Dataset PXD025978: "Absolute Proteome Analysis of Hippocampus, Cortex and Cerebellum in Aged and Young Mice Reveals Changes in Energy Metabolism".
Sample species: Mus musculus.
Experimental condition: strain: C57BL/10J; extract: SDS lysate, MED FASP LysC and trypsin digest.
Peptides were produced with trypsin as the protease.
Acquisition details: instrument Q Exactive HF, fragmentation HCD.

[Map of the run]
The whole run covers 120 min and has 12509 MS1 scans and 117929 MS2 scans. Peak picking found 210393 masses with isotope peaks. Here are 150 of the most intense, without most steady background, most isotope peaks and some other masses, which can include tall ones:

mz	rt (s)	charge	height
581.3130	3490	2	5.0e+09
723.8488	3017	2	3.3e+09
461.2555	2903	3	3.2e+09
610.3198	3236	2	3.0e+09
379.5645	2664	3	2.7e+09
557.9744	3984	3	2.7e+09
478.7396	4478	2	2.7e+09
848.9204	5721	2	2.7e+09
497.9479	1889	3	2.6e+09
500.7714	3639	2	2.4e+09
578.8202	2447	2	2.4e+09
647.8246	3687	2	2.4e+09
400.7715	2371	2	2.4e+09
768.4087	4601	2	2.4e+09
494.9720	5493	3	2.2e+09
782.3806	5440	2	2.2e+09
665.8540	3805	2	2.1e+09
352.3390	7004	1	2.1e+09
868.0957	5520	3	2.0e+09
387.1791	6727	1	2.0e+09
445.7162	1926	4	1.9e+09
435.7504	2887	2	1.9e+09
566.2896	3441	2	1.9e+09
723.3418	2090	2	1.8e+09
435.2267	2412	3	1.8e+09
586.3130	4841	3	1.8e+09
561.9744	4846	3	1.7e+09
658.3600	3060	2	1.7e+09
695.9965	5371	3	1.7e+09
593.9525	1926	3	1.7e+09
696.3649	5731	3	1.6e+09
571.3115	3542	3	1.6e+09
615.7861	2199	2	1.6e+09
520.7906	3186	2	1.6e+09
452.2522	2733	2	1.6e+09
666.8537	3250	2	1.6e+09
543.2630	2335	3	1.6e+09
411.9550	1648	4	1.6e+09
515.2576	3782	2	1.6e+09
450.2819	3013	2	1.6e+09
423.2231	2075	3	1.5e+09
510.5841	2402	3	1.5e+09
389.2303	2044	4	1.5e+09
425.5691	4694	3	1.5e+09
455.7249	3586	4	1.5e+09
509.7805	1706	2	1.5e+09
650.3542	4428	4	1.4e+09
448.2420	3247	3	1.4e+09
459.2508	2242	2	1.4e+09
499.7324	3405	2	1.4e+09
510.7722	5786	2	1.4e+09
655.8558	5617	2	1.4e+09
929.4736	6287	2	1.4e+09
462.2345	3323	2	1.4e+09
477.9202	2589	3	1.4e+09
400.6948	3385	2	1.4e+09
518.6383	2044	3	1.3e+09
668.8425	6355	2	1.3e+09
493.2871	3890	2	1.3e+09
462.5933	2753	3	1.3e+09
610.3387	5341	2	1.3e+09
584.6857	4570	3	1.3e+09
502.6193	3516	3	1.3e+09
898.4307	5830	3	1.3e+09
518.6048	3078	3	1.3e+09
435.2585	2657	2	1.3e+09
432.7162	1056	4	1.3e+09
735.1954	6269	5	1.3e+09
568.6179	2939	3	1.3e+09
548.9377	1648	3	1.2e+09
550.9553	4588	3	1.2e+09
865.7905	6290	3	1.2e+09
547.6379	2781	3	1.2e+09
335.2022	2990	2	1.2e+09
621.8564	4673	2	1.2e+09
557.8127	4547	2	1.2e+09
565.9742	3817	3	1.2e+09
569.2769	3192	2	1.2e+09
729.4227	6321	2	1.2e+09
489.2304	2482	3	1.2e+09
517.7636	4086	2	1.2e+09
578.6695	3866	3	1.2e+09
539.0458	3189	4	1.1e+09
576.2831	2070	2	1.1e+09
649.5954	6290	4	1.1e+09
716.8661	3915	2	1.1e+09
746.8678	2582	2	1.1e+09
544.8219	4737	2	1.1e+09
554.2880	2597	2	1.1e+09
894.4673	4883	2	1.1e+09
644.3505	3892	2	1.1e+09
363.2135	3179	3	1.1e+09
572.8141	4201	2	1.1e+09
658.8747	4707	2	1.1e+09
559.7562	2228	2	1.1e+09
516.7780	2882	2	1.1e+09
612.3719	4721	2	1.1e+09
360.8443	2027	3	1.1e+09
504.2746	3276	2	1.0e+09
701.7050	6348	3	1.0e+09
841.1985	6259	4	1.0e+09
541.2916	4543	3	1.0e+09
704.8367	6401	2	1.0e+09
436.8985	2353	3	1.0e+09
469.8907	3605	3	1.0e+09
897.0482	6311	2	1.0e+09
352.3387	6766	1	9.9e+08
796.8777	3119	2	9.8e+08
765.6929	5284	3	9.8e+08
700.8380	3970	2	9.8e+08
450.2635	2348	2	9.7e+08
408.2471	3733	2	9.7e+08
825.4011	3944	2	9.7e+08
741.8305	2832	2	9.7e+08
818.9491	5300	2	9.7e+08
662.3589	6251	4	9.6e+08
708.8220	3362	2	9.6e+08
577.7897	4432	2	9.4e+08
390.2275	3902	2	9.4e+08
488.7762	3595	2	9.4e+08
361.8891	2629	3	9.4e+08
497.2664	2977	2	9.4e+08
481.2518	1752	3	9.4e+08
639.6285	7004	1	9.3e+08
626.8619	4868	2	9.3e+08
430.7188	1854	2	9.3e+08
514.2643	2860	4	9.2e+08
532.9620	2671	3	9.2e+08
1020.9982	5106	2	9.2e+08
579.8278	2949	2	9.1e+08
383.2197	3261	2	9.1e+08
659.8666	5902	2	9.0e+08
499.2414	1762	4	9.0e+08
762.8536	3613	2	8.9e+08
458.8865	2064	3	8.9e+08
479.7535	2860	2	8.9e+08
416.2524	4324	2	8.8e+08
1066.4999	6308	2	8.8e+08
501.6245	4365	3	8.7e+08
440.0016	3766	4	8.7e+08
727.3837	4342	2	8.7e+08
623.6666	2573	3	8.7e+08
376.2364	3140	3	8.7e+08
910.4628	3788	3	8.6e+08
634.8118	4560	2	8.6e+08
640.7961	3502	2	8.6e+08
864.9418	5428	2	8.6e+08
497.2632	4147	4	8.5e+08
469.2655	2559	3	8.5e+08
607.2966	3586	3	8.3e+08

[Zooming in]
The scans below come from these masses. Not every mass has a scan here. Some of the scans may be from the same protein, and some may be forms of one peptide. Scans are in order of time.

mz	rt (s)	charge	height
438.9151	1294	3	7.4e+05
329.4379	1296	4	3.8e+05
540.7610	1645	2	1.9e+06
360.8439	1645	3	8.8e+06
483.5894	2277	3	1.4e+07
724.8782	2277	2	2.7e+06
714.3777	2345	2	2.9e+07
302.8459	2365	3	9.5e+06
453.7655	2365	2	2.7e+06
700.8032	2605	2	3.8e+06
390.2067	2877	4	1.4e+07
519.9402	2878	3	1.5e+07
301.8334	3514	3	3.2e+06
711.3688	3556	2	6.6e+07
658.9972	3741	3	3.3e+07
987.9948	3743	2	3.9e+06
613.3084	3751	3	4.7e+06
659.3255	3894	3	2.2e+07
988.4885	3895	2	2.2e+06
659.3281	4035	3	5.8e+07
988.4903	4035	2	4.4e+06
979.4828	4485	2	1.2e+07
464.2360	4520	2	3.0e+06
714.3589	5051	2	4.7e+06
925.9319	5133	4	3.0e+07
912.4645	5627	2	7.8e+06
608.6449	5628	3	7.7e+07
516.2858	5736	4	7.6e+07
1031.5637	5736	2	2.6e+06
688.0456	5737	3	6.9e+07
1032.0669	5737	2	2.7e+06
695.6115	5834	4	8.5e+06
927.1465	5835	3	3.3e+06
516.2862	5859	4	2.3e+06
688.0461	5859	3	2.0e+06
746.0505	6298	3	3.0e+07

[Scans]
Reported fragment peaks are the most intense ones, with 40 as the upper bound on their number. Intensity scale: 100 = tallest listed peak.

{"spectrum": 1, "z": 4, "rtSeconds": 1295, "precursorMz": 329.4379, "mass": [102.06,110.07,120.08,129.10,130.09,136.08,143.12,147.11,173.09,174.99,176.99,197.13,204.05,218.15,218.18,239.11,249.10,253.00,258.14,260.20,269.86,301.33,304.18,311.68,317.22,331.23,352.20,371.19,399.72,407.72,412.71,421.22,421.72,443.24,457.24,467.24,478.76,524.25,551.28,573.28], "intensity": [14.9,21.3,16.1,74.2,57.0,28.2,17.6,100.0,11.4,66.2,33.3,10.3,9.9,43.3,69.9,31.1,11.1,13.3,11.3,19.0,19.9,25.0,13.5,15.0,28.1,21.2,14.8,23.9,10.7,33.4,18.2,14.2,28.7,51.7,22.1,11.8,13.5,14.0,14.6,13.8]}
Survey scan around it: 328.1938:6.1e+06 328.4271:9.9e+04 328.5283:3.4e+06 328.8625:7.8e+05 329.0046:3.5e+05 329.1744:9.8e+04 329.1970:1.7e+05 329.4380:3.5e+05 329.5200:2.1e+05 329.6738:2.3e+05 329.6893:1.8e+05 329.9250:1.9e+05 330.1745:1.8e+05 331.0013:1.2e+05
Fragment matches: 147.11 = y1 +K; 260.20 = y2 +L; 331.23 = y3 +A; 352.20 = y7^2+; 258.14 = b4^2+; 371.19 = b6^2+ +PE; 421.72 = b7^2+ +T; 457.24 = b8^2+ +A; 129.10 = y1-18; 130.09 = y1-17; 412.71 = b7-18^2+; 102.06 = immonium E
Match: AMRRPETAAALK 99%

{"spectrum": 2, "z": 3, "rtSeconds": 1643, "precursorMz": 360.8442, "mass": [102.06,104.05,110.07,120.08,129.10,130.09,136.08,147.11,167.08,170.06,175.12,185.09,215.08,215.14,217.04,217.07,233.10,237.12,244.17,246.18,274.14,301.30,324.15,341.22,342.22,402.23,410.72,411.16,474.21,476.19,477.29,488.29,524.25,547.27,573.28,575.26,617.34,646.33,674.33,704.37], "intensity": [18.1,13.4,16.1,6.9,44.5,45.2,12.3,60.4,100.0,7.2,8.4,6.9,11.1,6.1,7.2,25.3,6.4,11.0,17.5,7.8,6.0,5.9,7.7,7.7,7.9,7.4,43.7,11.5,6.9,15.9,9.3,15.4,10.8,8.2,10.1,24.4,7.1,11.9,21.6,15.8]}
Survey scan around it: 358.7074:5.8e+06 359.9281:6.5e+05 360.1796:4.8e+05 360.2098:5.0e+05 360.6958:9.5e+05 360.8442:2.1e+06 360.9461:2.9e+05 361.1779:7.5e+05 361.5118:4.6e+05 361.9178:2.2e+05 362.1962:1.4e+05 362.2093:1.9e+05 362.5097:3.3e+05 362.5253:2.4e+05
Fragment matches: 147.11 = y1 +K; 246.18 = y2 +V; 410.72 = y7^2+; 129.10 = y1-18; 130.09 = y1-17; 102.06 = a1; 233.10 = a2; 474.21 = int CRDV; 104.05 = immonium M
Match: EMTCRDVVK 90%

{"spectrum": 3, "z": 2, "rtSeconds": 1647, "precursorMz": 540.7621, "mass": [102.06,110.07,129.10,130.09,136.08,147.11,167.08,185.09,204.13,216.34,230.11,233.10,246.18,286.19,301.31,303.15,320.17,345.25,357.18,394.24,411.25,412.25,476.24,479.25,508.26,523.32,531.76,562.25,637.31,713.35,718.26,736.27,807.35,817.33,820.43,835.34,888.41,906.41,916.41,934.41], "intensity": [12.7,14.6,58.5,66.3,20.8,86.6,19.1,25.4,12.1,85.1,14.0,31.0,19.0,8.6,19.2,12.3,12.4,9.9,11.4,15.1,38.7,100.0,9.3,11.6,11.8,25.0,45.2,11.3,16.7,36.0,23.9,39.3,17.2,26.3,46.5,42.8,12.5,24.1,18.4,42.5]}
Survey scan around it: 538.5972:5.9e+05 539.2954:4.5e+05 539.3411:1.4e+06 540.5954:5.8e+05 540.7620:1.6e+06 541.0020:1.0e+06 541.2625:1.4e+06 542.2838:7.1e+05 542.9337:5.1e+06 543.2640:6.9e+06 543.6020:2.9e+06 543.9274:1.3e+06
Fragment matches: 147.11 = y1 +K; 246.18 = y2 +V; 345.25 = y3 +V; 820.43 = y7; 476.24 = y8^2+ +M; 736.27 = b6; 835.34 = b7 +V; 934.41 = b8 +V; 129.10 = y1-18; 130.09 = y1-17; 718.26 = b6-18; 817.33 = b7-18; 916.41 = b8-18; 102.06 = a1; 233.10 = a2; 807.35 = a7; 906.41 = a8; 531.76 = parent-18^2+
Match: EMTCRDVVK 99%

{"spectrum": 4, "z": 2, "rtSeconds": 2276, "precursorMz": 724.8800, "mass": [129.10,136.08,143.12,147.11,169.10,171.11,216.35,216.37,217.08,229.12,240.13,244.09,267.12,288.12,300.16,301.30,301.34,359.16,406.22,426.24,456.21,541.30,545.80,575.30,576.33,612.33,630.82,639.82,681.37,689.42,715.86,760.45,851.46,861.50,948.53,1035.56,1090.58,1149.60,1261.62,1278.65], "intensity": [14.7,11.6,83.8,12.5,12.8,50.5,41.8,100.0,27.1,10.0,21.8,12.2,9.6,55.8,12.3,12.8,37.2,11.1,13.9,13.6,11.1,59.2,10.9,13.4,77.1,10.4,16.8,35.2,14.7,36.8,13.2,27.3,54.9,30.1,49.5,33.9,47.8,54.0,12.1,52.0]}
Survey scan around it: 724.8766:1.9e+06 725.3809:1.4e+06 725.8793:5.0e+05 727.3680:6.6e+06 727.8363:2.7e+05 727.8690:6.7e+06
Fragment matches: 147.11 = y1 +K; 406.22 = y3 +RC; 576.33 = y5 +GI; 689.42 = y6 +I; 760.45 = y7 +A; 861.50 = y8 +T; 948.53 = y9 +S; 1035.56 = y10 +S; 1149.60 = y11 +N; 575.30 = y11^2+; 1278.65 = y12 +E; 639.82 = y12^2+; 171.11 = b2 +AV; 300.16 = b3 +E; 129.10 = y1-18; 1261.62 = y12-17; 630.82 = y12-18^2+; 143.12 = a2; 229.12 = int VE; 244.09 = int EN
Match: AVENSSTAIGIRCK 99%

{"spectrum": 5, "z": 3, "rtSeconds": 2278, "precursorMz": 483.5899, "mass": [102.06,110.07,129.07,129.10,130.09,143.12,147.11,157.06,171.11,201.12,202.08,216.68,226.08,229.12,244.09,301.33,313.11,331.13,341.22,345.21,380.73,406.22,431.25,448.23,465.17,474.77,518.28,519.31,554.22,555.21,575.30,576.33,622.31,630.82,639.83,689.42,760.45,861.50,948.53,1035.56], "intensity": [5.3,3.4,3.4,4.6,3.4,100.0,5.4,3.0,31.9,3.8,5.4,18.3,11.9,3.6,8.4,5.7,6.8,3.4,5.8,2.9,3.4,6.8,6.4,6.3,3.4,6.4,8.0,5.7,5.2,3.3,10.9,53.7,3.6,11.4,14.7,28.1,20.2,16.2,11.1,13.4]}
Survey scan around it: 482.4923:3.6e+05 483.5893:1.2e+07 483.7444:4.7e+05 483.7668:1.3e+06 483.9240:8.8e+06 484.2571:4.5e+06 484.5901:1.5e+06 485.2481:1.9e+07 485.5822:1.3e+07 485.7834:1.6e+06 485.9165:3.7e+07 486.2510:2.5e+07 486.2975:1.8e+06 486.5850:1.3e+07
The same neutral mass as scan 4, in a different charge state and at about the same time. The peaks in common include scan 4's y5, y6, y7, y8, y9, y10, y11^2+ and y12^2+.
Fragment matches: 147.11 = y1 +K; 406.22 = y3 +RC; 519.31 = y4 +I; 576.33 = y5 +G; 689.42 = y6 +I; 345.21 = y6^2+; 760.45 = y7 +A; 380.73 = y7^2+; 861.50 = y8 +T; 431.25 = y8^2+; 948.53 = y9 +S; 474.77 = y9^2+; 1035.56 = y10 +S; 518.28 = y10^2+; 575.30 = y11^2+ +N; 639.83 = y12^2+ +E; 171.11 = b2 +AV; 129.10 = y1-18; 130.09 = y1-17; 630.82 = y12-18^2+; 143.12 = a2; 201.12 = int VE-28; 202.08 = int NS; 226.08 = int EN-18; 229.12 = int VE; 244.09 = int EN; 313.11 = int ENS-18; 331.13 = int ENS; 102.06 = immonium E
Match: AVENSSTAIGIRCK 99%

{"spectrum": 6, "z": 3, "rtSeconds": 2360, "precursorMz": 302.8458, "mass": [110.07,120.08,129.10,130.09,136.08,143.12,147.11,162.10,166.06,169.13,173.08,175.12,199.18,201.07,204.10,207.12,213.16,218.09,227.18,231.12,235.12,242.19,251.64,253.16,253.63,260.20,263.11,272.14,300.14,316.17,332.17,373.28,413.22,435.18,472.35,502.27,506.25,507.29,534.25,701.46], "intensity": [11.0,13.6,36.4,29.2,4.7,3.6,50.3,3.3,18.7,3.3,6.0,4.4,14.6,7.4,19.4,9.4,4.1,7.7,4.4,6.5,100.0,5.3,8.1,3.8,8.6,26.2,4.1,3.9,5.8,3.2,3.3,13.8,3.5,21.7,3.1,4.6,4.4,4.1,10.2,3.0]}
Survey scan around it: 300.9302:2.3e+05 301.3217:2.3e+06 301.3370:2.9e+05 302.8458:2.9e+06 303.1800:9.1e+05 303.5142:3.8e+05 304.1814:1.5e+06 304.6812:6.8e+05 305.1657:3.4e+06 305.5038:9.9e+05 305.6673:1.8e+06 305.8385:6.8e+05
Fragment matches: 147.11 = y1 +K; 260.20 = y2 +L; 373.28 = y3 +L; 472.35 = y4 +V; 235.12 = b2 +PH; 332.17 = b3 +P; 435.18 = b4 +C; 218.09 = b4^2+; 534.25 = b5 +V; 129.10 = y1-18; 130.09 = y1-17; 242.19 = y2-18; 207.12 = a2; 506.25 = a5; 173.08 = int PC-28; 199.18 = int LL-28; 201.07 = int PC; 213.16 = int VL; 227.18 = int LL; 300.14 = int PCV; 316.17 = int CVL; 413.22 = int PCVL; 110.07 = immonium H
Match: PHPCVLLK 99%

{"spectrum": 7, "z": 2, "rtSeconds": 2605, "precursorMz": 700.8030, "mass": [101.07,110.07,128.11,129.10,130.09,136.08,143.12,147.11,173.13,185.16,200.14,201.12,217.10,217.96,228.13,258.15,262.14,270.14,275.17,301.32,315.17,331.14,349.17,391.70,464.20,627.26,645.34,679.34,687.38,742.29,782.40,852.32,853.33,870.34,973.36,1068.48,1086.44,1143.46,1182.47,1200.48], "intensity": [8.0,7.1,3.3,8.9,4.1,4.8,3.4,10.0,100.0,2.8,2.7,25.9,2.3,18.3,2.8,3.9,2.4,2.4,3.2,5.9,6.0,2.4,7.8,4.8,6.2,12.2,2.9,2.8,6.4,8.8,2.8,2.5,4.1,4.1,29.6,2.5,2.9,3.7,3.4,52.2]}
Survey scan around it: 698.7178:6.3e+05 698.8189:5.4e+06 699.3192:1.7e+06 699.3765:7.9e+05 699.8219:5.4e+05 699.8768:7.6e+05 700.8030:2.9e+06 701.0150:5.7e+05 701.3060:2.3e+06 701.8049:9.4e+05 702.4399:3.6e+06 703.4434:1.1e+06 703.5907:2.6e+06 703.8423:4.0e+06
Fragment matches: 147.11 = y1 +K; 262.14 = y2 +D; 349.17 = y3 +S; 464.20 = y4 +D; 627.26 = y5 +Y; 742.29 = y6 +D; 870.34 = y7 +Q; 973.36 = y8 +C; 1086.44 = y9 +I; 1143.46 = y10 +G; 1200.48 = y11 +G; 201.12 = b2 +TV; 258.15 = b3 +G; 315.17 = b4 +G; 129.10 = y1-18; 130.09 = y1-17; 853.33 = y7-17; 1182.47 = y11-18; 173.13 = a2; 217.10 = int IC; 228.13 = int GGI; 331.14 = int GGIC; 101.07 = immonium Q; 136.08 = immonium Y
Match: TVGGICQDYDSDK 99%

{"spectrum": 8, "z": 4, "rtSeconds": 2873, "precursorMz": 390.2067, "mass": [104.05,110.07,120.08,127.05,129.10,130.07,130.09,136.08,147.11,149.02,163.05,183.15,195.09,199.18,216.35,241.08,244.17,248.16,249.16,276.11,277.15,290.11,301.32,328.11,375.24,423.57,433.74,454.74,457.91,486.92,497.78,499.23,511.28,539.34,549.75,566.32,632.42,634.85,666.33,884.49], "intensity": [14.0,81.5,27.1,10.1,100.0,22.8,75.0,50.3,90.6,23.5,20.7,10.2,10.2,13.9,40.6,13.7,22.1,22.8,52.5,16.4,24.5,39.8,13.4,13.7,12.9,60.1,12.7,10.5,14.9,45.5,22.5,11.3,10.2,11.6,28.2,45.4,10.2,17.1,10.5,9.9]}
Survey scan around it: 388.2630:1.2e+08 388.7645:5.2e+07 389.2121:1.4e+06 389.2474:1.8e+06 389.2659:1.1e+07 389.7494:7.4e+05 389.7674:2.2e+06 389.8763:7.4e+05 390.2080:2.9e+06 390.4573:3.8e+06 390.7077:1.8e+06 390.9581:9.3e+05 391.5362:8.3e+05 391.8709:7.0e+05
Fragment matches: 147.11 = y1 +K; 248.16 = y2 +T; 566.32 = y10^2+; 634.85 = y11^2+ +H; 423.57 = y11^3+; 457.91 = y12^3+ +C; 486.92 = y13^3+ +S; 290.11 = b3 +VSC; 129.10 = y1-18; 130.09 = y1-17; 195.09 = int HG; 241.08 = int CH; 328.11 = int SCH; 110.07 = immonium H
Match: VSCHGLLDRDTLTK 90%

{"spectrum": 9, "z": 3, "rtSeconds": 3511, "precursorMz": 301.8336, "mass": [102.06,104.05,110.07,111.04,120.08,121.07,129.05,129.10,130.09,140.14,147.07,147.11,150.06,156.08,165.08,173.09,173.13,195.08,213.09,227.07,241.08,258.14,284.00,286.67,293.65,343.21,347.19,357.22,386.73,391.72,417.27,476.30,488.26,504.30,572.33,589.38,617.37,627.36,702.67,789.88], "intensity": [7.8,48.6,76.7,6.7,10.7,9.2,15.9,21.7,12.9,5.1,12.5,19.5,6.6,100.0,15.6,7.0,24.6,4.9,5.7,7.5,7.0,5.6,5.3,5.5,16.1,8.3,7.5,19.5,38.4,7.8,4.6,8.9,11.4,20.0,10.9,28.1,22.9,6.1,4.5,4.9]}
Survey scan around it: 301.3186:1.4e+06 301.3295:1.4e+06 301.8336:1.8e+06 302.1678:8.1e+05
Fragment matches: 156.08 = y1 +H; 572.33 = y4 +RFL; 286.67 = y4^2+; 343.21 = y5^2+ +I; 386.73 = y6^2+ +S; 488.26 = b4; 357.22 = int SIR; 504.30 = int SIRF; 104.05 = immonium M; 110.07 = immonium H; 120.08 = immonium F
Match: MSIRFLH 99%

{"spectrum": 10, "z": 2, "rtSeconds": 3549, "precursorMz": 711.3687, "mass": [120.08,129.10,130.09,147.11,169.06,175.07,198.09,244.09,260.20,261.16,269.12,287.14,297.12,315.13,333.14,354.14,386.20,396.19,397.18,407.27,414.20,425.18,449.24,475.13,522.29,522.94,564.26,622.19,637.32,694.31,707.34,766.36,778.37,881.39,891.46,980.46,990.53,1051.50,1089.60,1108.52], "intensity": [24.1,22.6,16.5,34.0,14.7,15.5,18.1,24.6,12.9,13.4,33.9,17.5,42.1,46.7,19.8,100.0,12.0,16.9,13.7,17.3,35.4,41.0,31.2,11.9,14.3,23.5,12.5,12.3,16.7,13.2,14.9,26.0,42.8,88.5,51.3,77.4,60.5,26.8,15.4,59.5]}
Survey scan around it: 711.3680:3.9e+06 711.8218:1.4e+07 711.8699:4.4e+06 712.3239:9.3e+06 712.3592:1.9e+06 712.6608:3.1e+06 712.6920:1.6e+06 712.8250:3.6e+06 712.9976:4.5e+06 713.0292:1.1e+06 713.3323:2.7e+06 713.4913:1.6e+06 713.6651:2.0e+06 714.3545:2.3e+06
Fragment matches: 147.11 = y1 +K; 707.34 = y6; 778.37 = y7 +A; 891.46 = y8 +L; 990.53 = y9 +V; 1089.60 = y10 +V; 175.07 = b2 +SS; 333.14 = b4 +GT; 129.10 = y1-18; 130.09 = y1-17; 315.13 = b4-18; 414.20 = b5-18
Match: SSGTVVLAQCTVEK 99%
Probably co-isolated: EGGAGAVDEDDFIK (2+), giving 244.09 = b3; 260.20 = y2; 407.27 = y3; 522.29 = y4; 637.32 = y5; 766.36 = y6; 881.39 = y7; 980.46 = y8; 1051.50 = y9; 1108.52 = y10

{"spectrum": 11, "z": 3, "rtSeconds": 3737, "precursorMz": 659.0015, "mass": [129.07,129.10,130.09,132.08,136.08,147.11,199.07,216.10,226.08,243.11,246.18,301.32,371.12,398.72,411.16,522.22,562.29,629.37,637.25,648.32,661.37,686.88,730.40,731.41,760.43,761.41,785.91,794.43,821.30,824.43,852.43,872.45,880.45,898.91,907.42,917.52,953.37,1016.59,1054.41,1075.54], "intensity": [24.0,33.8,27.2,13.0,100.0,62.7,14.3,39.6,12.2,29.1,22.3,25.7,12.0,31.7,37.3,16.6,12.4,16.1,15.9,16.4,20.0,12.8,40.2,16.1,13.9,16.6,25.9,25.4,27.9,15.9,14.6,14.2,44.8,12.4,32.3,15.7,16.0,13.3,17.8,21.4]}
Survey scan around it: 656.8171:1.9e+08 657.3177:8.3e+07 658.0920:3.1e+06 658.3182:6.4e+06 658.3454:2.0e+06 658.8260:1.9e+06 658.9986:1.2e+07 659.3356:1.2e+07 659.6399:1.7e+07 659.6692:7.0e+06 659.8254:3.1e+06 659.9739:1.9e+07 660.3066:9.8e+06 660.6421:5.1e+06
Fragment matches: 147.11 = y1 +K; 246.18 = y2 +V; 917.52 = y7; 1016.59 = y8 +V; 629.37 = y10^2+ +QL; 686.88 = y11^2+ +D; 730.40 = y12^2+ +S; 794.43 = y13^2+ +Q; 880.45 = y15^2+ +GD; 216.10 = b2 +TN; 129.10 = y1-18; 130.09 = y1-17; 785.91 = y13-17^2+; 199.07 = b2-17; 371.12 = b4-17
Match: TNGDQSDQLVWRTEVVK 99%

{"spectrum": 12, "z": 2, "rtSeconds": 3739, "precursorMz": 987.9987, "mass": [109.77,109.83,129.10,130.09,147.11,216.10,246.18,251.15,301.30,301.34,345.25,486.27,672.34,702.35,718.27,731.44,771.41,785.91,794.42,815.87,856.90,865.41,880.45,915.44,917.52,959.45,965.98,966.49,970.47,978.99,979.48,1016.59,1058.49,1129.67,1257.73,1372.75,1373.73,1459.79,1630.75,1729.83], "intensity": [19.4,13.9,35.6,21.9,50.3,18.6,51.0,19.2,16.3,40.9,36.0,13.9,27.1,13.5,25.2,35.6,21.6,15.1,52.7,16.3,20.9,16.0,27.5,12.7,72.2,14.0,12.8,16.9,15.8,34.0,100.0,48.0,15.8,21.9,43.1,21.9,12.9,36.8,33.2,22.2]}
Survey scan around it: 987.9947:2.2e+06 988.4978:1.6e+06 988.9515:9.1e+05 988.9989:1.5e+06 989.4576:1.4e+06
The same neutral mass as scan 11, at another charge and at about the same time. The peaks in common include scan 11's b2, y1, y2, y7, y8, y13^2+ and y15^2+.
Fragment matches: 147.11 = y1 +K; 246.18 = y2 +V; 345.25 = y3 +V; 731.44 = y6 +RTE; 917.52 = y7 +W; 1016.59 = y8 +V; 1129.67 = y9 +L; 1257.73 = y10 +Q; 1372.75 = y11 +D; 1459.79 = y12 +S; 794.42 = y13^2+ +Q; 880.45 = y15^2+ +GD; 216.10 = b2 +TN; 718.27 = b7; 1058.49 = b10 +QLV; 1630.75 = b14; 815.87 = b14^2+; 1729.83 = b15 +V; 865.41 = b15^2+; 129.10 = y1-18; 130.09 = y1-17; 785.91 = y13-17^2+; 856.90 = b15-17^2+; 978.99 = parent-18^2+; 979.48 = parent-17^2+; 486.27 = int RTEV
Match: TNGDQSDQLVWRTEVVK 99%

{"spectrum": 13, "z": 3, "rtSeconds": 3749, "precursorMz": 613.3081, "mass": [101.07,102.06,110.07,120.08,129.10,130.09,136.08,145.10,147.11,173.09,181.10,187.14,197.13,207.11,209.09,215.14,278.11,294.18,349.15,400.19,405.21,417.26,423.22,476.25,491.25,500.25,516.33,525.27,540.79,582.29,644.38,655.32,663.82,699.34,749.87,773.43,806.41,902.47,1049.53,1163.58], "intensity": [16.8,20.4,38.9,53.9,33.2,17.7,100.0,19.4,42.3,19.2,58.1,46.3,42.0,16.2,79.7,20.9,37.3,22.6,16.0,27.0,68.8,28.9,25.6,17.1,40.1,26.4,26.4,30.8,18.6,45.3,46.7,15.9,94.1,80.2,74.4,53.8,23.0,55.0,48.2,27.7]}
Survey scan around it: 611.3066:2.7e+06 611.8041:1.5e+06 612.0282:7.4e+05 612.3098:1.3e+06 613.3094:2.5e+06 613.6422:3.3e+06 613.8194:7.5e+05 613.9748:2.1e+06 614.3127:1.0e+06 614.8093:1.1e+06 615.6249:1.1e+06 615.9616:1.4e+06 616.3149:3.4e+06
Fragment matches: 147.11 = y1 +K; 417.26 = y3 +NR; 516.33 = y4 +V; 644.38 = y5 +Q; 773.43 = y6 +E; 902.47 = y7 +E; 1049.53 = y8 +F; 525.27 = y8^2+; 1163.58 = y9 +N; 582.29 = y9^2+; 663.82 = y10^2+ +Y; 699.34 = y11^2+ +A; 749.87 = y12^2+ +T; 806.41 = y13^2+ +L; 129.10 = y1-18; 130.09 = y1-17; 655.32 = y10-17^2+; 209.09 = b2-18; 423.22 = b4-18; 102.06 = a1; 145.10 = int TA-28; 173.09 = int TA; 187.14 = int LT-28; 197.13 = int LT-18; 215.14 = int LT; 278.11 = int YN; 349.15 = int AYN; 101.07 = immonium Q; 120.08 = immonium F; 136.08 = immonium Y
Match: EPLTAYNFEEQVNRK 99%

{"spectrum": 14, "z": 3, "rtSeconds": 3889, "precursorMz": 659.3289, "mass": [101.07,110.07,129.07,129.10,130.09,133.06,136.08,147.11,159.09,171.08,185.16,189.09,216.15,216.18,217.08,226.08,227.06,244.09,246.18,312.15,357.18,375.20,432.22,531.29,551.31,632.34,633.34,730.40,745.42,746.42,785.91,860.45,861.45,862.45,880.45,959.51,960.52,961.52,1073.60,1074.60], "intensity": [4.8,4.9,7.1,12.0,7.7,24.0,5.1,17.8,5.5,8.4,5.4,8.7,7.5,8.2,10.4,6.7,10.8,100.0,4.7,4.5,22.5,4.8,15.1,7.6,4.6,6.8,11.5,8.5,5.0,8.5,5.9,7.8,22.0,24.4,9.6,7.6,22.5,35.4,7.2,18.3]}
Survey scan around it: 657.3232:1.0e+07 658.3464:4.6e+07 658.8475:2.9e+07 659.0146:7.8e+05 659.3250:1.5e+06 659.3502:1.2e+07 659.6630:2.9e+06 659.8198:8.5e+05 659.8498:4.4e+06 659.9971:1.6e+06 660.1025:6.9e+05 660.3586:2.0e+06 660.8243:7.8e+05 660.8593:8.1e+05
Relative to scan 12, the neutral mass is about 0.98 Da heavier. The peaks in common include scan 12's y1, y2 and y15^2+. Moved by the same mass: that scan's b2 to 217.08.
Fragment matches: 147.11 = y1 +K; 246.18 = y2 +V; 730.40 = y12^2+; 880.45 = y15^2+ +GDQ; 217.08 = b2 +TN(deam); 129.10 = y1-18; 130.09 = y1-17; 785.91 = y13-17^2+; 189.09 = a2; 101.07 = immonium Q; 159.09 = immonium W
Match: TN(deam)GDQSDQLVWRTEVVK 85% / other 15%

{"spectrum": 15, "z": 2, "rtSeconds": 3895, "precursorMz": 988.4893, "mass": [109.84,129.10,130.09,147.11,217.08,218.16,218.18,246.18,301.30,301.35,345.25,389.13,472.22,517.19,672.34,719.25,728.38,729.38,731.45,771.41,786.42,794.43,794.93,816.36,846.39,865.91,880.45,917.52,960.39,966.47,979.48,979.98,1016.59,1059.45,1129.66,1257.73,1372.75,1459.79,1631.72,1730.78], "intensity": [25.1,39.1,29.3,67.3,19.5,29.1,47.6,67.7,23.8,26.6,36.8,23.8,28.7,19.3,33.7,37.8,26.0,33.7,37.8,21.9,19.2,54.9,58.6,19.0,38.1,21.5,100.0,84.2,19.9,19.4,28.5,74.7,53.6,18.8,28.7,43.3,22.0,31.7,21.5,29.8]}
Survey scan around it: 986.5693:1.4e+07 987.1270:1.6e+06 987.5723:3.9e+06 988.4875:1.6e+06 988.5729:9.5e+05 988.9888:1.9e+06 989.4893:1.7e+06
Same neutral mass as scan 14, at another charge and at about the same time. Recurring here: that scan's b2, y1, y2 and y15^2+.
Fragment matches: 147.11 = y1 +K; 246.18 = y2 +V; 345.25 = y3 +V; 731.45 = y6 +RTE; 917.52 = y7 +W; 1016.59 = y8 +V; 1129.66 = y9 +L; 1257.73 = y10 +Q; 1372.75 = y11 +D; 1459.79 = y12 +S; 794.43 = y13^2+ +Q; 880.45 = y15^2+ +GD; 217.08 = b2 +TN(deam); 389.13 = b4 +GD; 517.19 = b5 +Q; 719.25 = b7 +SD; 960.39 = b9 +QL; 1059.45 = b10 +V; 1631.72 = b14; 816.36 = b14^2+; 1730.78 = b15 +V; 865.91 = b15^2+; 129.10 = y1-18; 130.09 = y1-17; 979.48 = parent-18^2+; 979.98 = parent-17^2+; 794.93 = y13^2+ isotope
Match: TN(deam)GDQSDQLVWRTEVVK 98%

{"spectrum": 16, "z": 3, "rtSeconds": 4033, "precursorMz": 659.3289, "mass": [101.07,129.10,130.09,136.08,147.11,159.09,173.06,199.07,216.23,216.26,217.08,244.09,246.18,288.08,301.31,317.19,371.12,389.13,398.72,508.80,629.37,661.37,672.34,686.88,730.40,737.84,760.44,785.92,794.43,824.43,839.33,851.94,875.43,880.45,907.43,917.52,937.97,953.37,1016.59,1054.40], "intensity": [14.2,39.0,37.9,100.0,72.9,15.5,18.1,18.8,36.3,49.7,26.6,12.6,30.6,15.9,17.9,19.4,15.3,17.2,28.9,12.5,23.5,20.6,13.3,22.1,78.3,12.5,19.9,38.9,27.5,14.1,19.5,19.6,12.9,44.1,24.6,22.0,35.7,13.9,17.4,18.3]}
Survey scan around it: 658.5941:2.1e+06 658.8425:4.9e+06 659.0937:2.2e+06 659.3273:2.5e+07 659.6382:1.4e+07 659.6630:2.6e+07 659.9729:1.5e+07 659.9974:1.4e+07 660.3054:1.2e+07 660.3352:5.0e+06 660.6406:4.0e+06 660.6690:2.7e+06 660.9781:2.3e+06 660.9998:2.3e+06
The same precursor as scan 14, but 2 min later. The peaks in common include that scan's b2, y1, y2, y12^2+ and y15^2+.
Fragment matches: 147.11 = y1 +K; 246.18 = y2 +V; 917.52 = y7; 1016.59 = y8 +V; 508.80 = y8^2+; 629.37 = y10^2+ +QL; 686.88 = y11^2+ +D; 730.40 = y12^2+ +S; 794.43 = y13^2+ +Q; 851.94 = y14^2+ +D; 880.45 = y15^2+ +G; 937.97 = y16^2+ +N(deam); 217.08 = b2 +TN(deam); 389.13 = b4 +GD; 129.10 = y1-18; 130.09 = y1-17; 785.92 = y13-17^2+; 199.07 = b2-18; 371.12 = b4-18; 173.06 = int N(deam)G; 244.09 = int DQ; 288.08 = int N(deam)GD; 101.07 = immonium Q; 159.09 = immonium W
Match: TN(deam)GDQSDQLVWRTEVVK 99%

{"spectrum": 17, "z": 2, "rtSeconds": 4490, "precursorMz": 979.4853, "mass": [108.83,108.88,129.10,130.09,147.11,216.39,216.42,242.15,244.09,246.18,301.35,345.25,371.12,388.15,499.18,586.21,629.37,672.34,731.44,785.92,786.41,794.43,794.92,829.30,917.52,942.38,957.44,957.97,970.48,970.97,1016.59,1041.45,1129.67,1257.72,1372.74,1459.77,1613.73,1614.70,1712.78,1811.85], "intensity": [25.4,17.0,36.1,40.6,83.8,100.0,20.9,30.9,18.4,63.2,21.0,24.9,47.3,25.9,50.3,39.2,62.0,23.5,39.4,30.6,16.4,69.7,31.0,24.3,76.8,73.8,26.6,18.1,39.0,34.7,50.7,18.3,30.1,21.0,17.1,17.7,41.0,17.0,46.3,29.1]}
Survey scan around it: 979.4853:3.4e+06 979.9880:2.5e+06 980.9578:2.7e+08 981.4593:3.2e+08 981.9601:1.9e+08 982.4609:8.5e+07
Against scan 11, the neutral mass is about 17.03 Da lighter. Recurring here: scan 11's y1, y2, y7, y8, y10^2+ and y13^2+.
Fragment matches: 147.11 = y1 +K; 246.18 = y2 +V; 345.25 = y3 +V; 731.44 = y6 +RTE; 917.52 = y7 +W; 1016.59 = y8 +V; 1129.67 = y9 +L; 1257.72 = y10 +Q; 629.37 = y10^2+; 794.43 = y13^2+ +QSD; 371.12 = b4; 499.18 = b5 +Q; 586.21 = b6 +S; 829.30 = b8 +DQ; 942.38 = b9 +L; 1041.45 = b10 +V; 1613.73 = b14; 1712.78 = b15 +V; 1811.85 = b16 +V; 129.10 = y1-18; 130.09 = y1-17; 785.92 = y13-17^2+; 970.48 = parent-18^2+; 970.97 = parent-17^2+; 242.15 = int QL; 244.09 = int DQ; 388.15 = int GDQS
Match: TN(-nh3)GDQSDQLVWRTEVVK 60% / TNGDQ(-nh3)SDQLVWRTEVVK 15% / other 25%

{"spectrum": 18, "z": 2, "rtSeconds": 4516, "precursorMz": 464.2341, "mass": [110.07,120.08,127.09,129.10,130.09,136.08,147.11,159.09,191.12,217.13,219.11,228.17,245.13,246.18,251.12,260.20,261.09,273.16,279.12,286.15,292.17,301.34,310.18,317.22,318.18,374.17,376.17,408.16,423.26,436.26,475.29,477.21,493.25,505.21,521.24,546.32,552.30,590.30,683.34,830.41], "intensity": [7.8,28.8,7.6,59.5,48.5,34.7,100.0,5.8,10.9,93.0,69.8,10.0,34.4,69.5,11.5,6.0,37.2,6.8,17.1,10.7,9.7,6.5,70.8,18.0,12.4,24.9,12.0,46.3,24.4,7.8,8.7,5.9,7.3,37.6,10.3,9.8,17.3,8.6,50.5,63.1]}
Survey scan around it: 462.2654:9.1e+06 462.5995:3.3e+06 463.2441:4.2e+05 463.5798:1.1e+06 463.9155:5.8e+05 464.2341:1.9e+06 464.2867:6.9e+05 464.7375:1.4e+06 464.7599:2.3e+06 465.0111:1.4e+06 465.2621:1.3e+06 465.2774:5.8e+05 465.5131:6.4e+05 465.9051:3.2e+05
Fragment matches: 147.11 = y1 +K; 310.18 = y2 +Y; 423.26 = y3 +I; 552.30 = y4 +E; 683.34 = y5 +M; 830.41 = y6 +F; 245.13 = b2 +PF; 376.17 = b3 +M; 505.21 = b4 +E; 129.10 = y1-18; 130.09 = y1-17; 292.17 = y2-18; 217.13 = a2; 477.21 = a4; 251.12 = int FM-28; 261.09 = int ME; 279.12 = int FM; 374.17 = int MEI; 408.16 = int FME; 521.24 = int FMEI; 120.08 = immonium F; 136.08 = immonium Y
Match: PFMEIYK 99%

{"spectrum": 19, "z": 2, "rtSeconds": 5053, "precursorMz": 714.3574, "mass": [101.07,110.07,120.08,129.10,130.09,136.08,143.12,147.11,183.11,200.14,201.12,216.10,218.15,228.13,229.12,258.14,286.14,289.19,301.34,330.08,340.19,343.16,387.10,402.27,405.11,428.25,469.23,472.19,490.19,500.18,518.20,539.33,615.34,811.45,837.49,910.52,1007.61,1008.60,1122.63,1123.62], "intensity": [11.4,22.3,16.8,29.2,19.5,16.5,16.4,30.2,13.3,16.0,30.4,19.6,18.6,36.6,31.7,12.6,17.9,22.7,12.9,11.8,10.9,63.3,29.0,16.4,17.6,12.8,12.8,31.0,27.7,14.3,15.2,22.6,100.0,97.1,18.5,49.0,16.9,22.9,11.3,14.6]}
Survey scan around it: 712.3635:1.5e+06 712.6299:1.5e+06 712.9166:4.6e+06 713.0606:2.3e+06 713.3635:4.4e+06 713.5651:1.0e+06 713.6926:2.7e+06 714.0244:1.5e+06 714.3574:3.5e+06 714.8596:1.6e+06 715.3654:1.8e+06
Fragment matches: 147.11 = y1 +K; 615.34 = y5; 811.45 = y7 +PV; 910.52 = y8 +V; 405.11 = b4; 518.20 = b5 +I; 129.10 = y1-18; 130.09 = y1-17; 258.14 = y2-18; 330.08 = b3-18; 387.10 = b4-18; 500.18 = b5-18; 490.19 = a5; 286.14 = int DGI; 340.19 = int PLE; 469.23 = int PLEE
Match: ECDGIVPVPLEEK 90%

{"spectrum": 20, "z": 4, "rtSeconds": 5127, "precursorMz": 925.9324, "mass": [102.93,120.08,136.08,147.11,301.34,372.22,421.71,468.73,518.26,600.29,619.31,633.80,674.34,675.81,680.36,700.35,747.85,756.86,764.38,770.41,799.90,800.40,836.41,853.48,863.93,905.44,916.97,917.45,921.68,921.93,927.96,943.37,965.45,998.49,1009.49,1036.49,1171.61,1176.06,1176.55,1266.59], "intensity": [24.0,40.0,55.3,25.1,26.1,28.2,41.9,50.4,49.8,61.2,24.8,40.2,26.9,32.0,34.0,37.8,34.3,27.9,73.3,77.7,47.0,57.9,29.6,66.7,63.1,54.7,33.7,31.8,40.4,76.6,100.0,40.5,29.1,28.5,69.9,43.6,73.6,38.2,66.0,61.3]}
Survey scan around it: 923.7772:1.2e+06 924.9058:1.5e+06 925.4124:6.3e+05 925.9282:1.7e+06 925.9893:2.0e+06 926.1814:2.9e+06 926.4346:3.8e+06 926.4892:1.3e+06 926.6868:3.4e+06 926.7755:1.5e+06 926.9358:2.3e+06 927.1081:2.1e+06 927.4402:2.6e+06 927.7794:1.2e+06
Fragment matches: -
Match: unknown

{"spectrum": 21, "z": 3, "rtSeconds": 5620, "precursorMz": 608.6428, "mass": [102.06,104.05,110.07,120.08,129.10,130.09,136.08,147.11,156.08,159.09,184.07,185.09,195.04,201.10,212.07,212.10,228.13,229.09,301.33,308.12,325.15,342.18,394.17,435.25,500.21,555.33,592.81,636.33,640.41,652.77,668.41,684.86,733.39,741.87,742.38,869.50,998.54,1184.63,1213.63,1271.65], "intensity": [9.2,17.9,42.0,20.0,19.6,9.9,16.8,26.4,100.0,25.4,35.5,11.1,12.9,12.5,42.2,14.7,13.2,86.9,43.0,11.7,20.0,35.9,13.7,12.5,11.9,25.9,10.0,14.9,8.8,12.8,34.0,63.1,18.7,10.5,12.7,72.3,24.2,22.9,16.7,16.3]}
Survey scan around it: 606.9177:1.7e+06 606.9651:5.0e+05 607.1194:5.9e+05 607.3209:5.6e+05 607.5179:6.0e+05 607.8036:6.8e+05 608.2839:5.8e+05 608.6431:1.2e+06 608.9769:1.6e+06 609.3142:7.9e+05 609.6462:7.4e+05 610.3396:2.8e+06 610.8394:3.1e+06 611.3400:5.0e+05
Fragment matches: 156.08 = y1 +H; 869.50 = y7; 435.25 = y7^2+; 998.54 = y8 +E; 1184.63 = y9 +W; 592.81 = y9^2+; 1271.65 = y10 +S; 636.33 = y10^2+; 684.86 = y11^2+ +P; 741.87 = y12^2+ +N; 229.09 = b2 +NN; 342.18 = b3 +L; 212.07 = b2-17; 325.15 = b3-17; 201.10 = a2; 185.09 = int PS; 212.10 = int NP; 228.13 = int NL; 500.21 = int PSWE; 102.06 = immonium E; 110.07 = immonium H; 120.08 = immonium F; 159.09 = immonium W; 742.38 = y12^2+ isotope
Match: NNLNPSWEPFRLSLH 99%

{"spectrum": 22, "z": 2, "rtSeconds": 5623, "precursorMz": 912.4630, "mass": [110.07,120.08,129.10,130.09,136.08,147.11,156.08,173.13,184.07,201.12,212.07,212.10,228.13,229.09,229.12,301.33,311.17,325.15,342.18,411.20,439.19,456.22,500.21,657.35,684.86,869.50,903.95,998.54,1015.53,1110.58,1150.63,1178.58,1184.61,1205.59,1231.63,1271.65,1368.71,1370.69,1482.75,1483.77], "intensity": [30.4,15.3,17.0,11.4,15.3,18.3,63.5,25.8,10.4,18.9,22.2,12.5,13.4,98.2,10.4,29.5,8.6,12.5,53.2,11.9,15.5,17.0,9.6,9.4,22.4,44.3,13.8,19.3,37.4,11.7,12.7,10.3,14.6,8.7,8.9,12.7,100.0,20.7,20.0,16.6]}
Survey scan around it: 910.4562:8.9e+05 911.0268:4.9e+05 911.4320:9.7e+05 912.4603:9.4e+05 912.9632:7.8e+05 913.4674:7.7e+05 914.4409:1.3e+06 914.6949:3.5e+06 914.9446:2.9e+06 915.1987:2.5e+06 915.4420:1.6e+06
The same neutral mass as scan 21, at another charge and at about the same time. Shared peaks include scan 21's b2, b3, y1, y7, y8, y9, y10 and y11^2+.
Fragment matches: 156.08 = y1 +H; 869.50 = y7; 998.54 = y8 +E; 1184.61 = y9 +W; 1271.65 = y10 +S; 1368.71 = y11 +P; 684.86 = y11^2+; 1482.75 = y12 +N; 229.09 = b2 +NN; 342.18 = b3 +L; 456.22 = b4 +N; 212.07 = b2-17; 325.15 = b3-17; 439.19 = b4-17; 903.95 = parent-17^2+; 173.13 = int LS-28; 201.12 = int LS; 212.10 = int NP; 228.13 = int NL; 500.21 = int PSWE; 110.07 = immonium H; 120.08 = immonium F
Match: NNLNPSWEPFRLSLH 99%

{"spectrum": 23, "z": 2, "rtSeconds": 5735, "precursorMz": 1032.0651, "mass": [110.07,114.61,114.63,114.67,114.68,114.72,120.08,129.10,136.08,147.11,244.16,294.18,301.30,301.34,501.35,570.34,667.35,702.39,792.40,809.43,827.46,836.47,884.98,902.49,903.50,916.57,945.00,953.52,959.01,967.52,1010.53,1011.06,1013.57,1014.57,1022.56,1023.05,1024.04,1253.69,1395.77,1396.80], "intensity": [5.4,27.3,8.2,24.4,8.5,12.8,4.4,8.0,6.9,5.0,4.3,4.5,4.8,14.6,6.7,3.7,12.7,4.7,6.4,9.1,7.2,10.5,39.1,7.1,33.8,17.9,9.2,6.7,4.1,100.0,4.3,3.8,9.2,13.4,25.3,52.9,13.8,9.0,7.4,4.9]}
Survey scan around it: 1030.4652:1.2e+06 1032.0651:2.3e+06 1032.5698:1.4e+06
Fragment matches: 147.11 = y1 +K; 294.18 = y2 +F; 809.43 = y6; 1395.77 = y11; 953.52 = y16^2+; 667.35 = b7; 1253.69 = b12; 827.46 = b15^2+ +PFR; 884.98 = b16^2+ +D; 792.40 = y6-17; 945.00 = y16-17^2+; 129.10 = a2; 1022.56 = parent-18^2+; 1023.05 = parent-17^2+; 120.08 = immonium F
Match: GVPAARDIVQFVPFRDFK selected as M+1 90%

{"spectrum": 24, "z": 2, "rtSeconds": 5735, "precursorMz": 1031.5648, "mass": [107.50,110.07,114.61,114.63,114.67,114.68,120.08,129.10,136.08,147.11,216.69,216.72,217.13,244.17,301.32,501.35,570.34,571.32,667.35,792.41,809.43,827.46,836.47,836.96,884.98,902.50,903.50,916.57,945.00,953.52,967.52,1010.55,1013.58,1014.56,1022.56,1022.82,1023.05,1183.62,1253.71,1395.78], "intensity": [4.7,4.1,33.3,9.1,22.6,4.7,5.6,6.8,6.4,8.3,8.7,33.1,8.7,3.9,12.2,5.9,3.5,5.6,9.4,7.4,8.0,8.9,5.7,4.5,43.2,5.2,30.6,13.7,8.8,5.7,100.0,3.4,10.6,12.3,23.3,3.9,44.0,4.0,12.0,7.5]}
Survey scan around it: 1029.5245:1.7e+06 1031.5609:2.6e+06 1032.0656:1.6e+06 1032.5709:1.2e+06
Fragment matches: 147.11 = y1 +K; 809.43 = y6; 1183.62 = y9 +QFV; 1395.78 = y11 +IV; 953.52 = y16^2+; 667.35 = b7; 1253.71 = b12; 827.46 = b15^2+ +PFR; 884.98 = b16^2+ +D; 792.41 = y6-17; 945.00 = y16-17^2+; 129.10 = a2; 1022.56 = parent-18^2+; 1023.05 = parent-17^2+; 120.08 = immonium F
Match: GVPAARDIVQFVPFRDFK 90%

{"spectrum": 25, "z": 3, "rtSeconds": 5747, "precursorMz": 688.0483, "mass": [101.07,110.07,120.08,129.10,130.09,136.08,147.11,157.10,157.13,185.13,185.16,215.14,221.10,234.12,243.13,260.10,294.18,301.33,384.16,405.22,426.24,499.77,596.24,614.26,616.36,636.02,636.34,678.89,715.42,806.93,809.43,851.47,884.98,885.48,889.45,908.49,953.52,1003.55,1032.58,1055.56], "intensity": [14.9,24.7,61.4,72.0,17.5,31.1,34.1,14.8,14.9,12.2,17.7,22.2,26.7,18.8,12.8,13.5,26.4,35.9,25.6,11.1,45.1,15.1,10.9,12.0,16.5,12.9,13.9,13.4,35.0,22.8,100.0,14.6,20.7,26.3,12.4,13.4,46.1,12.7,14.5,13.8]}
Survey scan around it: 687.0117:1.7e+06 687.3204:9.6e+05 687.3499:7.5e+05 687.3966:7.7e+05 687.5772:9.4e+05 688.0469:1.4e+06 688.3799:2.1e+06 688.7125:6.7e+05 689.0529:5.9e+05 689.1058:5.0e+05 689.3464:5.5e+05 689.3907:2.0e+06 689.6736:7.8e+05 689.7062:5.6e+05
Same neutral mass as scan 24, in a different charge state and at about the same time. Shared peaks include scan 24's b16^2+, y1, y6 and y16^2+.
Fragment matches: 147.11 = y1 +K; 294.18 = y2 +F; 809.43 = y6; 405.22 = y6^2+; 908.49 = y7 +V; 1055.56 = y8 +F; 953.52 = y16^2+; 636.02 = y16^3+; 157.10 = b2 +GV; 884.98 = b16^2+; 130.09 = y1-17; 129.10 = a2; 101.07 = immonium Q; 120.08 = immonium F; 885.48 = b16^2+ isotope
Match: GVPAARDIVQFVPFRDFK 90%

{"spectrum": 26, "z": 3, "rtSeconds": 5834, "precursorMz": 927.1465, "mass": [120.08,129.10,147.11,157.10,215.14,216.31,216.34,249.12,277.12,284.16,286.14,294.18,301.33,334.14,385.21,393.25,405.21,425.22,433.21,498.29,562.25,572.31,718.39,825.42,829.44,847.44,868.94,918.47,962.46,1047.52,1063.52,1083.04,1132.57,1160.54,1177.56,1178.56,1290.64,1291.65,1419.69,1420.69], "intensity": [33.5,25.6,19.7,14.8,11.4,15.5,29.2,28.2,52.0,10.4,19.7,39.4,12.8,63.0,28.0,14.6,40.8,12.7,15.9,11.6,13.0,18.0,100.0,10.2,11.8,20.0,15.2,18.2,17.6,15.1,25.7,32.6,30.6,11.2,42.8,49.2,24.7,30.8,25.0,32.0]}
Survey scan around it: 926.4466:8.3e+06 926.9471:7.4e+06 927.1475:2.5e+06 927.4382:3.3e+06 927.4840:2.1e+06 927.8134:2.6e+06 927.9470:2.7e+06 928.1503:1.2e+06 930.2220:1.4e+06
Fragment matches: 147.11 = y1 +K; 825.42 = y14^2+; 868.94 = y15^2+ +S; 918.47 = y16^2+ +V; 1047.52 = y18^2+ +EE; 1083.04 = y19^2+ +A; 1132.57 = y20^2+ +V; 129.10 = y1-18; 284.16 = b3-18; 385.21 = b4-18; 498.29 = b5-18; 120.08 = immonium F
Match: STITIVAEEVSGTNDYVQLTFRAHK 90%
Probably co-isolated: FEGVELNTDEPPMVFK (2+), giving 277.12 = b2; 294.18 = y2; 334.14 = b3; 393.25 = y3; 433.21 = b4; 562.25 = b5; 718.39 = y6; 847.44 = y7; 962.46 = y8; 1063.52 = y9; 1177.56 = y10; 1290.64 = y11

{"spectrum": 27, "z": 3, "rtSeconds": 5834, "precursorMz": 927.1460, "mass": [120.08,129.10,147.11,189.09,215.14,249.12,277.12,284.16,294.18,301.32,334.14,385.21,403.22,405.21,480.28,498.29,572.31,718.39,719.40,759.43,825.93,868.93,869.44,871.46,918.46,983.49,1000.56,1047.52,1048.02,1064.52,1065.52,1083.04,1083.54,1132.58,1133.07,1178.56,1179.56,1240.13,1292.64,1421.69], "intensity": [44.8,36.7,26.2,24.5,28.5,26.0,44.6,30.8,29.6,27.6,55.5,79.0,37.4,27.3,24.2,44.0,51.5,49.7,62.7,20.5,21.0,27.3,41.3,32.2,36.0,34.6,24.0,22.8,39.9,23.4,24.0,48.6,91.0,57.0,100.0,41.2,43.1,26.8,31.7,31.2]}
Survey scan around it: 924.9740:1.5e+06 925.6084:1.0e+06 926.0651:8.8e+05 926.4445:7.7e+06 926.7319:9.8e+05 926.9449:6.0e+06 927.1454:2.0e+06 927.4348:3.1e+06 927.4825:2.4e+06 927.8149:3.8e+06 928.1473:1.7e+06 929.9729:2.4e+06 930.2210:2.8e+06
Same precursor as scan 26 and at about the same time. The peaks in common include that scan's y1, y15^2+, y16^2+, y18^2+, y19^2+ and y20^2+.
Fragment matches: 147.11 = y1 +K; 759.43 = y6; 1000.56 = y8 +QL; 868.93 = y15^2+; 918.46 = y16^2+ +V; 1047.52 = y18^2+ +EE; 1083.04 = y19^2+ +A; 1132.58 = y20^2+ +V; 189.09 = b2 +ST; 403.22 = b4 +IT; 129.10 = y1-18; 284.16 = b3-18; 385.21 = b4-18; 498.29 = b5-18; 1240.13 = b23-17^2+; 120.08 = immonium F; 869.44 = y15^2+ isotope; 1048.02 = y18^2+ isotope; 1083.54 = y19^2+ isotope; 1133.07 = y20^2+ isotope
Match: STITIVAEEVSGTNDYVQLTFRAHK 90%

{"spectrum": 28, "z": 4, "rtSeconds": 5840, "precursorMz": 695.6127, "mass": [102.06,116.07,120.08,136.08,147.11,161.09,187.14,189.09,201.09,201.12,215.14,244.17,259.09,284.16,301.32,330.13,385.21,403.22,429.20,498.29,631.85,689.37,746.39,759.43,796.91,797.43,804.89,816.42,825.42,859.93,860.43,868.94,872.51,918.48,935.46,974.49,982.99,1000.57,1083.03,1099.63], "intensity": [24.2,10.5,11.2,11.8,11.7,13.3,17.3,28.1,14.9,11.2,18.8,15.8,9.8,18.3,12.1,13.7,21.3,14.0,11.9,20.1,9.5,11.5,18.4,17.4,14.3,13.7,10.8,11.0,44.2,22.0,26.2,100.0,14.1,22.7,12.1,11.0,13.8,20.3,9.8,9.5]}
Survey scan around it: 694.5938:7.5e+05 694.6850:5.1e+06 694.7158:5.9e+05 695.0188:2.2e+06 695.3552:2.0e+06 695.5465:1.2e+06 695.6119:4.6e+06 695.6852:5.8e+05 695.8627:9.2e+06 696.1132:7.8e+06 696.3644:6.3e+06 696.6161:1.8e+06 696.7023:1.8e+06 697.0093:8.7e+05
Same neutral mass as scan 26, at another charge and at about the same time. Recurring here: that scan's y1, y14^2+, y15^2+, y16^2+ and y19^2+.
Fragment matches: 147.11 = y1 +K; 759.43 = y6; 872.51 = y7 +L; 1000.57 = y8 +Q; 1099.63 = y9 +V; 631.85 = y10^2+ +Y; 689.37 = y11^2+ +D; 746.39 = y12^2+ +N; 796.91 = y13^2+ +T; 825.42 = y14^2+ +G; 868.94 = y15^2+ +S; 918.48 = y16^2+ +V; 982.99 = y17^2+ +E; 1083.03 = y19^2+ +AE; 189.09 = b2 +ST; 403.22 = b4 +IT; 816.42 = y14-18^2+; 859.93 = y15-18^2+; 974.49 = y17-17^2+; 284.16 = b3-18; 385.21 = b4-18; 498.29 = b5-18; 161.09 = a2; 187.14 = int TI-28; 201.09 = int AE; 215.14 = int TI; 259.09 = int EE; 330.13 = int AEE; 429.20 = int VAEE; 102.06 = immonium E; 120.08 = immonium F; 136.08 = immonium Y; 860.43 = y15-18^2+ isotope
Match: STITIVAEEVSGTNDYVQLTFRAHK 99%

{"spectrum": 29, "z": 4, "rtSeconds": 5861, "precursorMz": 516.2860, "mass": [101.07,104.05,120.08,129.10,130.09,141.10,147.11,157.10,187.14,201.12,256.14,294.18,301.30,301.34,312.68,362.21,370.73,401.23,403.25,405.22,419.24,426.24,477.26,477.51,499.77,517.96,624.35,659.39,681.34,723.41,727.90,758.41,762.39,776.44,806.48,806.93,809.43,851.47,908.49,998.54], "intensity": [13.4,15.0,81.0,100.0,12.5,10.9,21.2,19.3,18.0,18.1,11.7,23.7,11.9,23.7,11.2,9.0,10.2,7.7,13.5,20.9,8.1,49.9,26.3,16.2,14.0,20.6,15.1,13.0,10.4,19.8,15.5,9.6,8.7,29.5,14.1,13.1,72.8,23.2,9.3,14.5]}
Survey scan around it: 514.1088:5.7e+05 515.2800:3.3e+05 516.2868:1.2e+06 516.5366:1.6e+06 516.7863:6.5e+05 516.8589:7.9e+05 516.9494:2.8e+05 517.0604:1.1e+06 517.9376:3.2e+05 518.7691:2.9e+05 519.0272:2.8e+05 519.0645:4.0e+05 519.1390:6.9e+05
The same neutral mass as scan 25, at another charge, but 2 min later. The peaks in common include that scan's b2, y1, y2, y6, y6^2+ and y7.
Fragment matches: 147.11 = y1 +K; 294.18 = y2 +F; 809.43 = y6; 405.22 = y6^2+; 908.49 = y7 +V; 477.26 = y16^4+; 157.10 = b2 +GV; 130.09 = y1-17; 129.10 = a2; 401.23 = int PFR; 624.35 = int PAARDI; 101.07 = immonium Q; 120.08 = immonium F; 477.51 = y16^4+ isotope
Match: GVPAARDIVQFVPFRDFK 90%

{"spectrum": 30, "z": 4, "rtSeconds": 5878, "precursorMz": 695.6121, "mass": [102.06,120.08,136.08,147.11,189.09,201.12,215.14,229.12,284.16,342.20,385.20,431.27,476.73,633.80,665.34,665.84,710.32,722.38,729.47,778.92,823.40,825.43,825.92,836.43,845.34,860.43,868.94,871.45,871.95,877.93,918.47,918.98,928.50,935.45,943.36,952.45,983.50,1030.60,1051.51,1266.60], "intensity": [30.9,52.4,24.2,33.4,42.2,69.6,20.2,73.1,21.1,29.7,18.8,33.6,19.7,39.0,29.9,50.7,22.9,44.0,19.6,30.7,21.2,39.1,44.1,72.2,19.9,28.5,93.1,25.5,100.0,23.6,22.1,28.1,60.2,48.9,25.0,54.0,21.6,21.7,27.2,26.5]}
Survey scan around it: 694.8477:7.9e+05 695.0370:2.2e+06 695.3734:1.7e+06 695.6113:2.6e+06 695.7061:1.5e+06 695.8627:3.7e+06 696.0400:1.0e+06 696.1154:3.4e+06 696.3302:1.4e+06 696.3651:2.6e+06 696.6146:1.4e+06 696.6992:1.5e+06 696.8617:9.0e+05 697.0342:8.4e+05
The same neutral mass as scan 26, at another charge. The peaks in common include scan 26's y1, y14^2+, y15^2+ and y16^2+.
Fragment matches: 147.11 = y1 +K; 825.43 = y14^2+; 868.94 = y15^2+ +S; 918.47 = y16^2+ +V; 189.09 = b2 +ST; 860.43 = y15-17^2+; 284.16 = b3-18; 102.06 = immonium E; 120.08 = immonium F; 136.08 = immonium Y; 825.92 = y14^2+ isotope; 918.98 = y16^2+ isotope
Match: STITIVAEEVSGTNDYVQLTFRAHK 60% / other 40%

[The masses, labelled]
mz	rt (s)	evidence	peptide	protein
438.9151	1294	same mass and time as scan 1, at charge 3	AMRRPETAAALK	Mrps6
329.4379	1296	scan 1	AMRRPETAAALK	Mrps6
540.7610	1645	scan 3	EMTCRDVVK	Psma3
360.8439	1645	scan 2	EMTCRDVVK	Psma3
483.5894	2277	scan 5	AVENSSTAIGIRCK	Psma3
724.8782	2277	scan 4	AVENSSTAIGIRCK	Psma3
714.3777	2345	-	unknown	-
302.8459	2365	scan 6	PHPCVLLK	Cpne6
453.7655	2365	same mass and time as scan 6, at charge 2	PHPCVLLK	Cpne6
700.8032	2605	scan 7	TVGGICQDYDSDK	Cpne6
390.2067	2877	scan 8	VSCHGLLDRDTLTK	Cpne6
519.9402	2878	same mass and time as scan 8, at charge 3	VSCHGLLDRDTLTK	Cpne6
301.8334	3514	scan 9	MSIRFLH	Chp1
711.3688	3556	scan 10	SSGTVVLAQCTVEK	Cpne6
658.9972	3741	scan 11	TNGDQSDQLVWRTEVVK	Cpne6
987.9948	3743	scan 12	TNGDQSDQLVWRTEVVK	Cpne6
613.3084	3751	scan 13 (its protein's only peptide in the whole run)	EPLTAYNFEEQVNRK	Minpp1 (rests on one peptide)
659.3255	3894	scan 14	TN(deam)GDQSDQLVWRTEVVK	Cpne6
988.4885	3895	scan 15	TN(deam)GDQSDQLVWRTEVVK	Cpne6
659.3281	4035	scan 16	TN(deam)GDQSDQLVWRTEVVK	Cpne6
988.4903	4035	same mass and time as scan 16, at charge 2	TN(deam)GDQSDQLVWRTEVVK	Cpne6
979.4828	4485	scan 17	TN(-nh3)GDQSDQLVWRTEVVK (uncertain)	Cpne6, if the peptide is right
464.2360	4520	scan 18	PFMEIYK	Cpne6
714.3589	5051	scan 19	ECDGIVPVPLEEK	Mrps6
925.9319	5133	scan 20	unknown	-
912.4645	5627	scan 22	NNLNPSWEPFRLSLH	Cpne6
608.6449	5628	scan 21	NNLNPSWEPFRLSLH	Cpne6
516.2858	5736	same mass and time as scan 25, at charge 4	GVPAARDIVQFVPFRDFK	Cpne6
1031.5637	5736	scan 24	GVPAARDIVQFVPFRDFK	Cpne6
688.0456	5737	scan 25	GVPAARDIVQFVPFRDFK	Cpne6
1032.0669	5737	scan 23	GVPAARDIVQFVPFRDFK selected as M+1	Cpne6
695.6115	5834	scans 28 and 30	STITIVAEEVSGTNDYVQLTFRAHK	Cpne6
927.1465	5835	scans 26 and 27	STITIVAEEVSGTNDYVQLTFRAHK	Cpne6
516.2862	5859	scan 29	GVPAARDIVQFVPFRDFK	Cpne6
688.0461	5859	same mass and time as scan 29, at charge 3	GVPAARDIVQFVPFRDFK	Cpne6
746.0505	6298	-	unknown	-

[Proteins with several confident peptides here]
- Scans 1 and 19: 2 peptides of Small ribosomal subunit protein bS6m (Mrps6, P58064). These scans cover residues 12-23 and 104-116 of its 125 residues.
- Scans 2, 3, 4 and 5: 2 peptides of Proteasome subunit alpha type-3 (Psma3, O70435). These scans cover residues 30-43 and 184-192 of its 255 residues.
- Scans 6, 7, 8, 10, 11, 12, 14, 15, 16, 18, 21, 22, 23, 24, 25, 26, 27, 28 and 29: 9 peptides of Copine-6 (Cpne6, Q9Z140). These scans cover residues 26-47, 138-162, 174-212, 278-291, 343-355 and 494-511 of its 557 residues. Scans 17 and 30 may belong here too.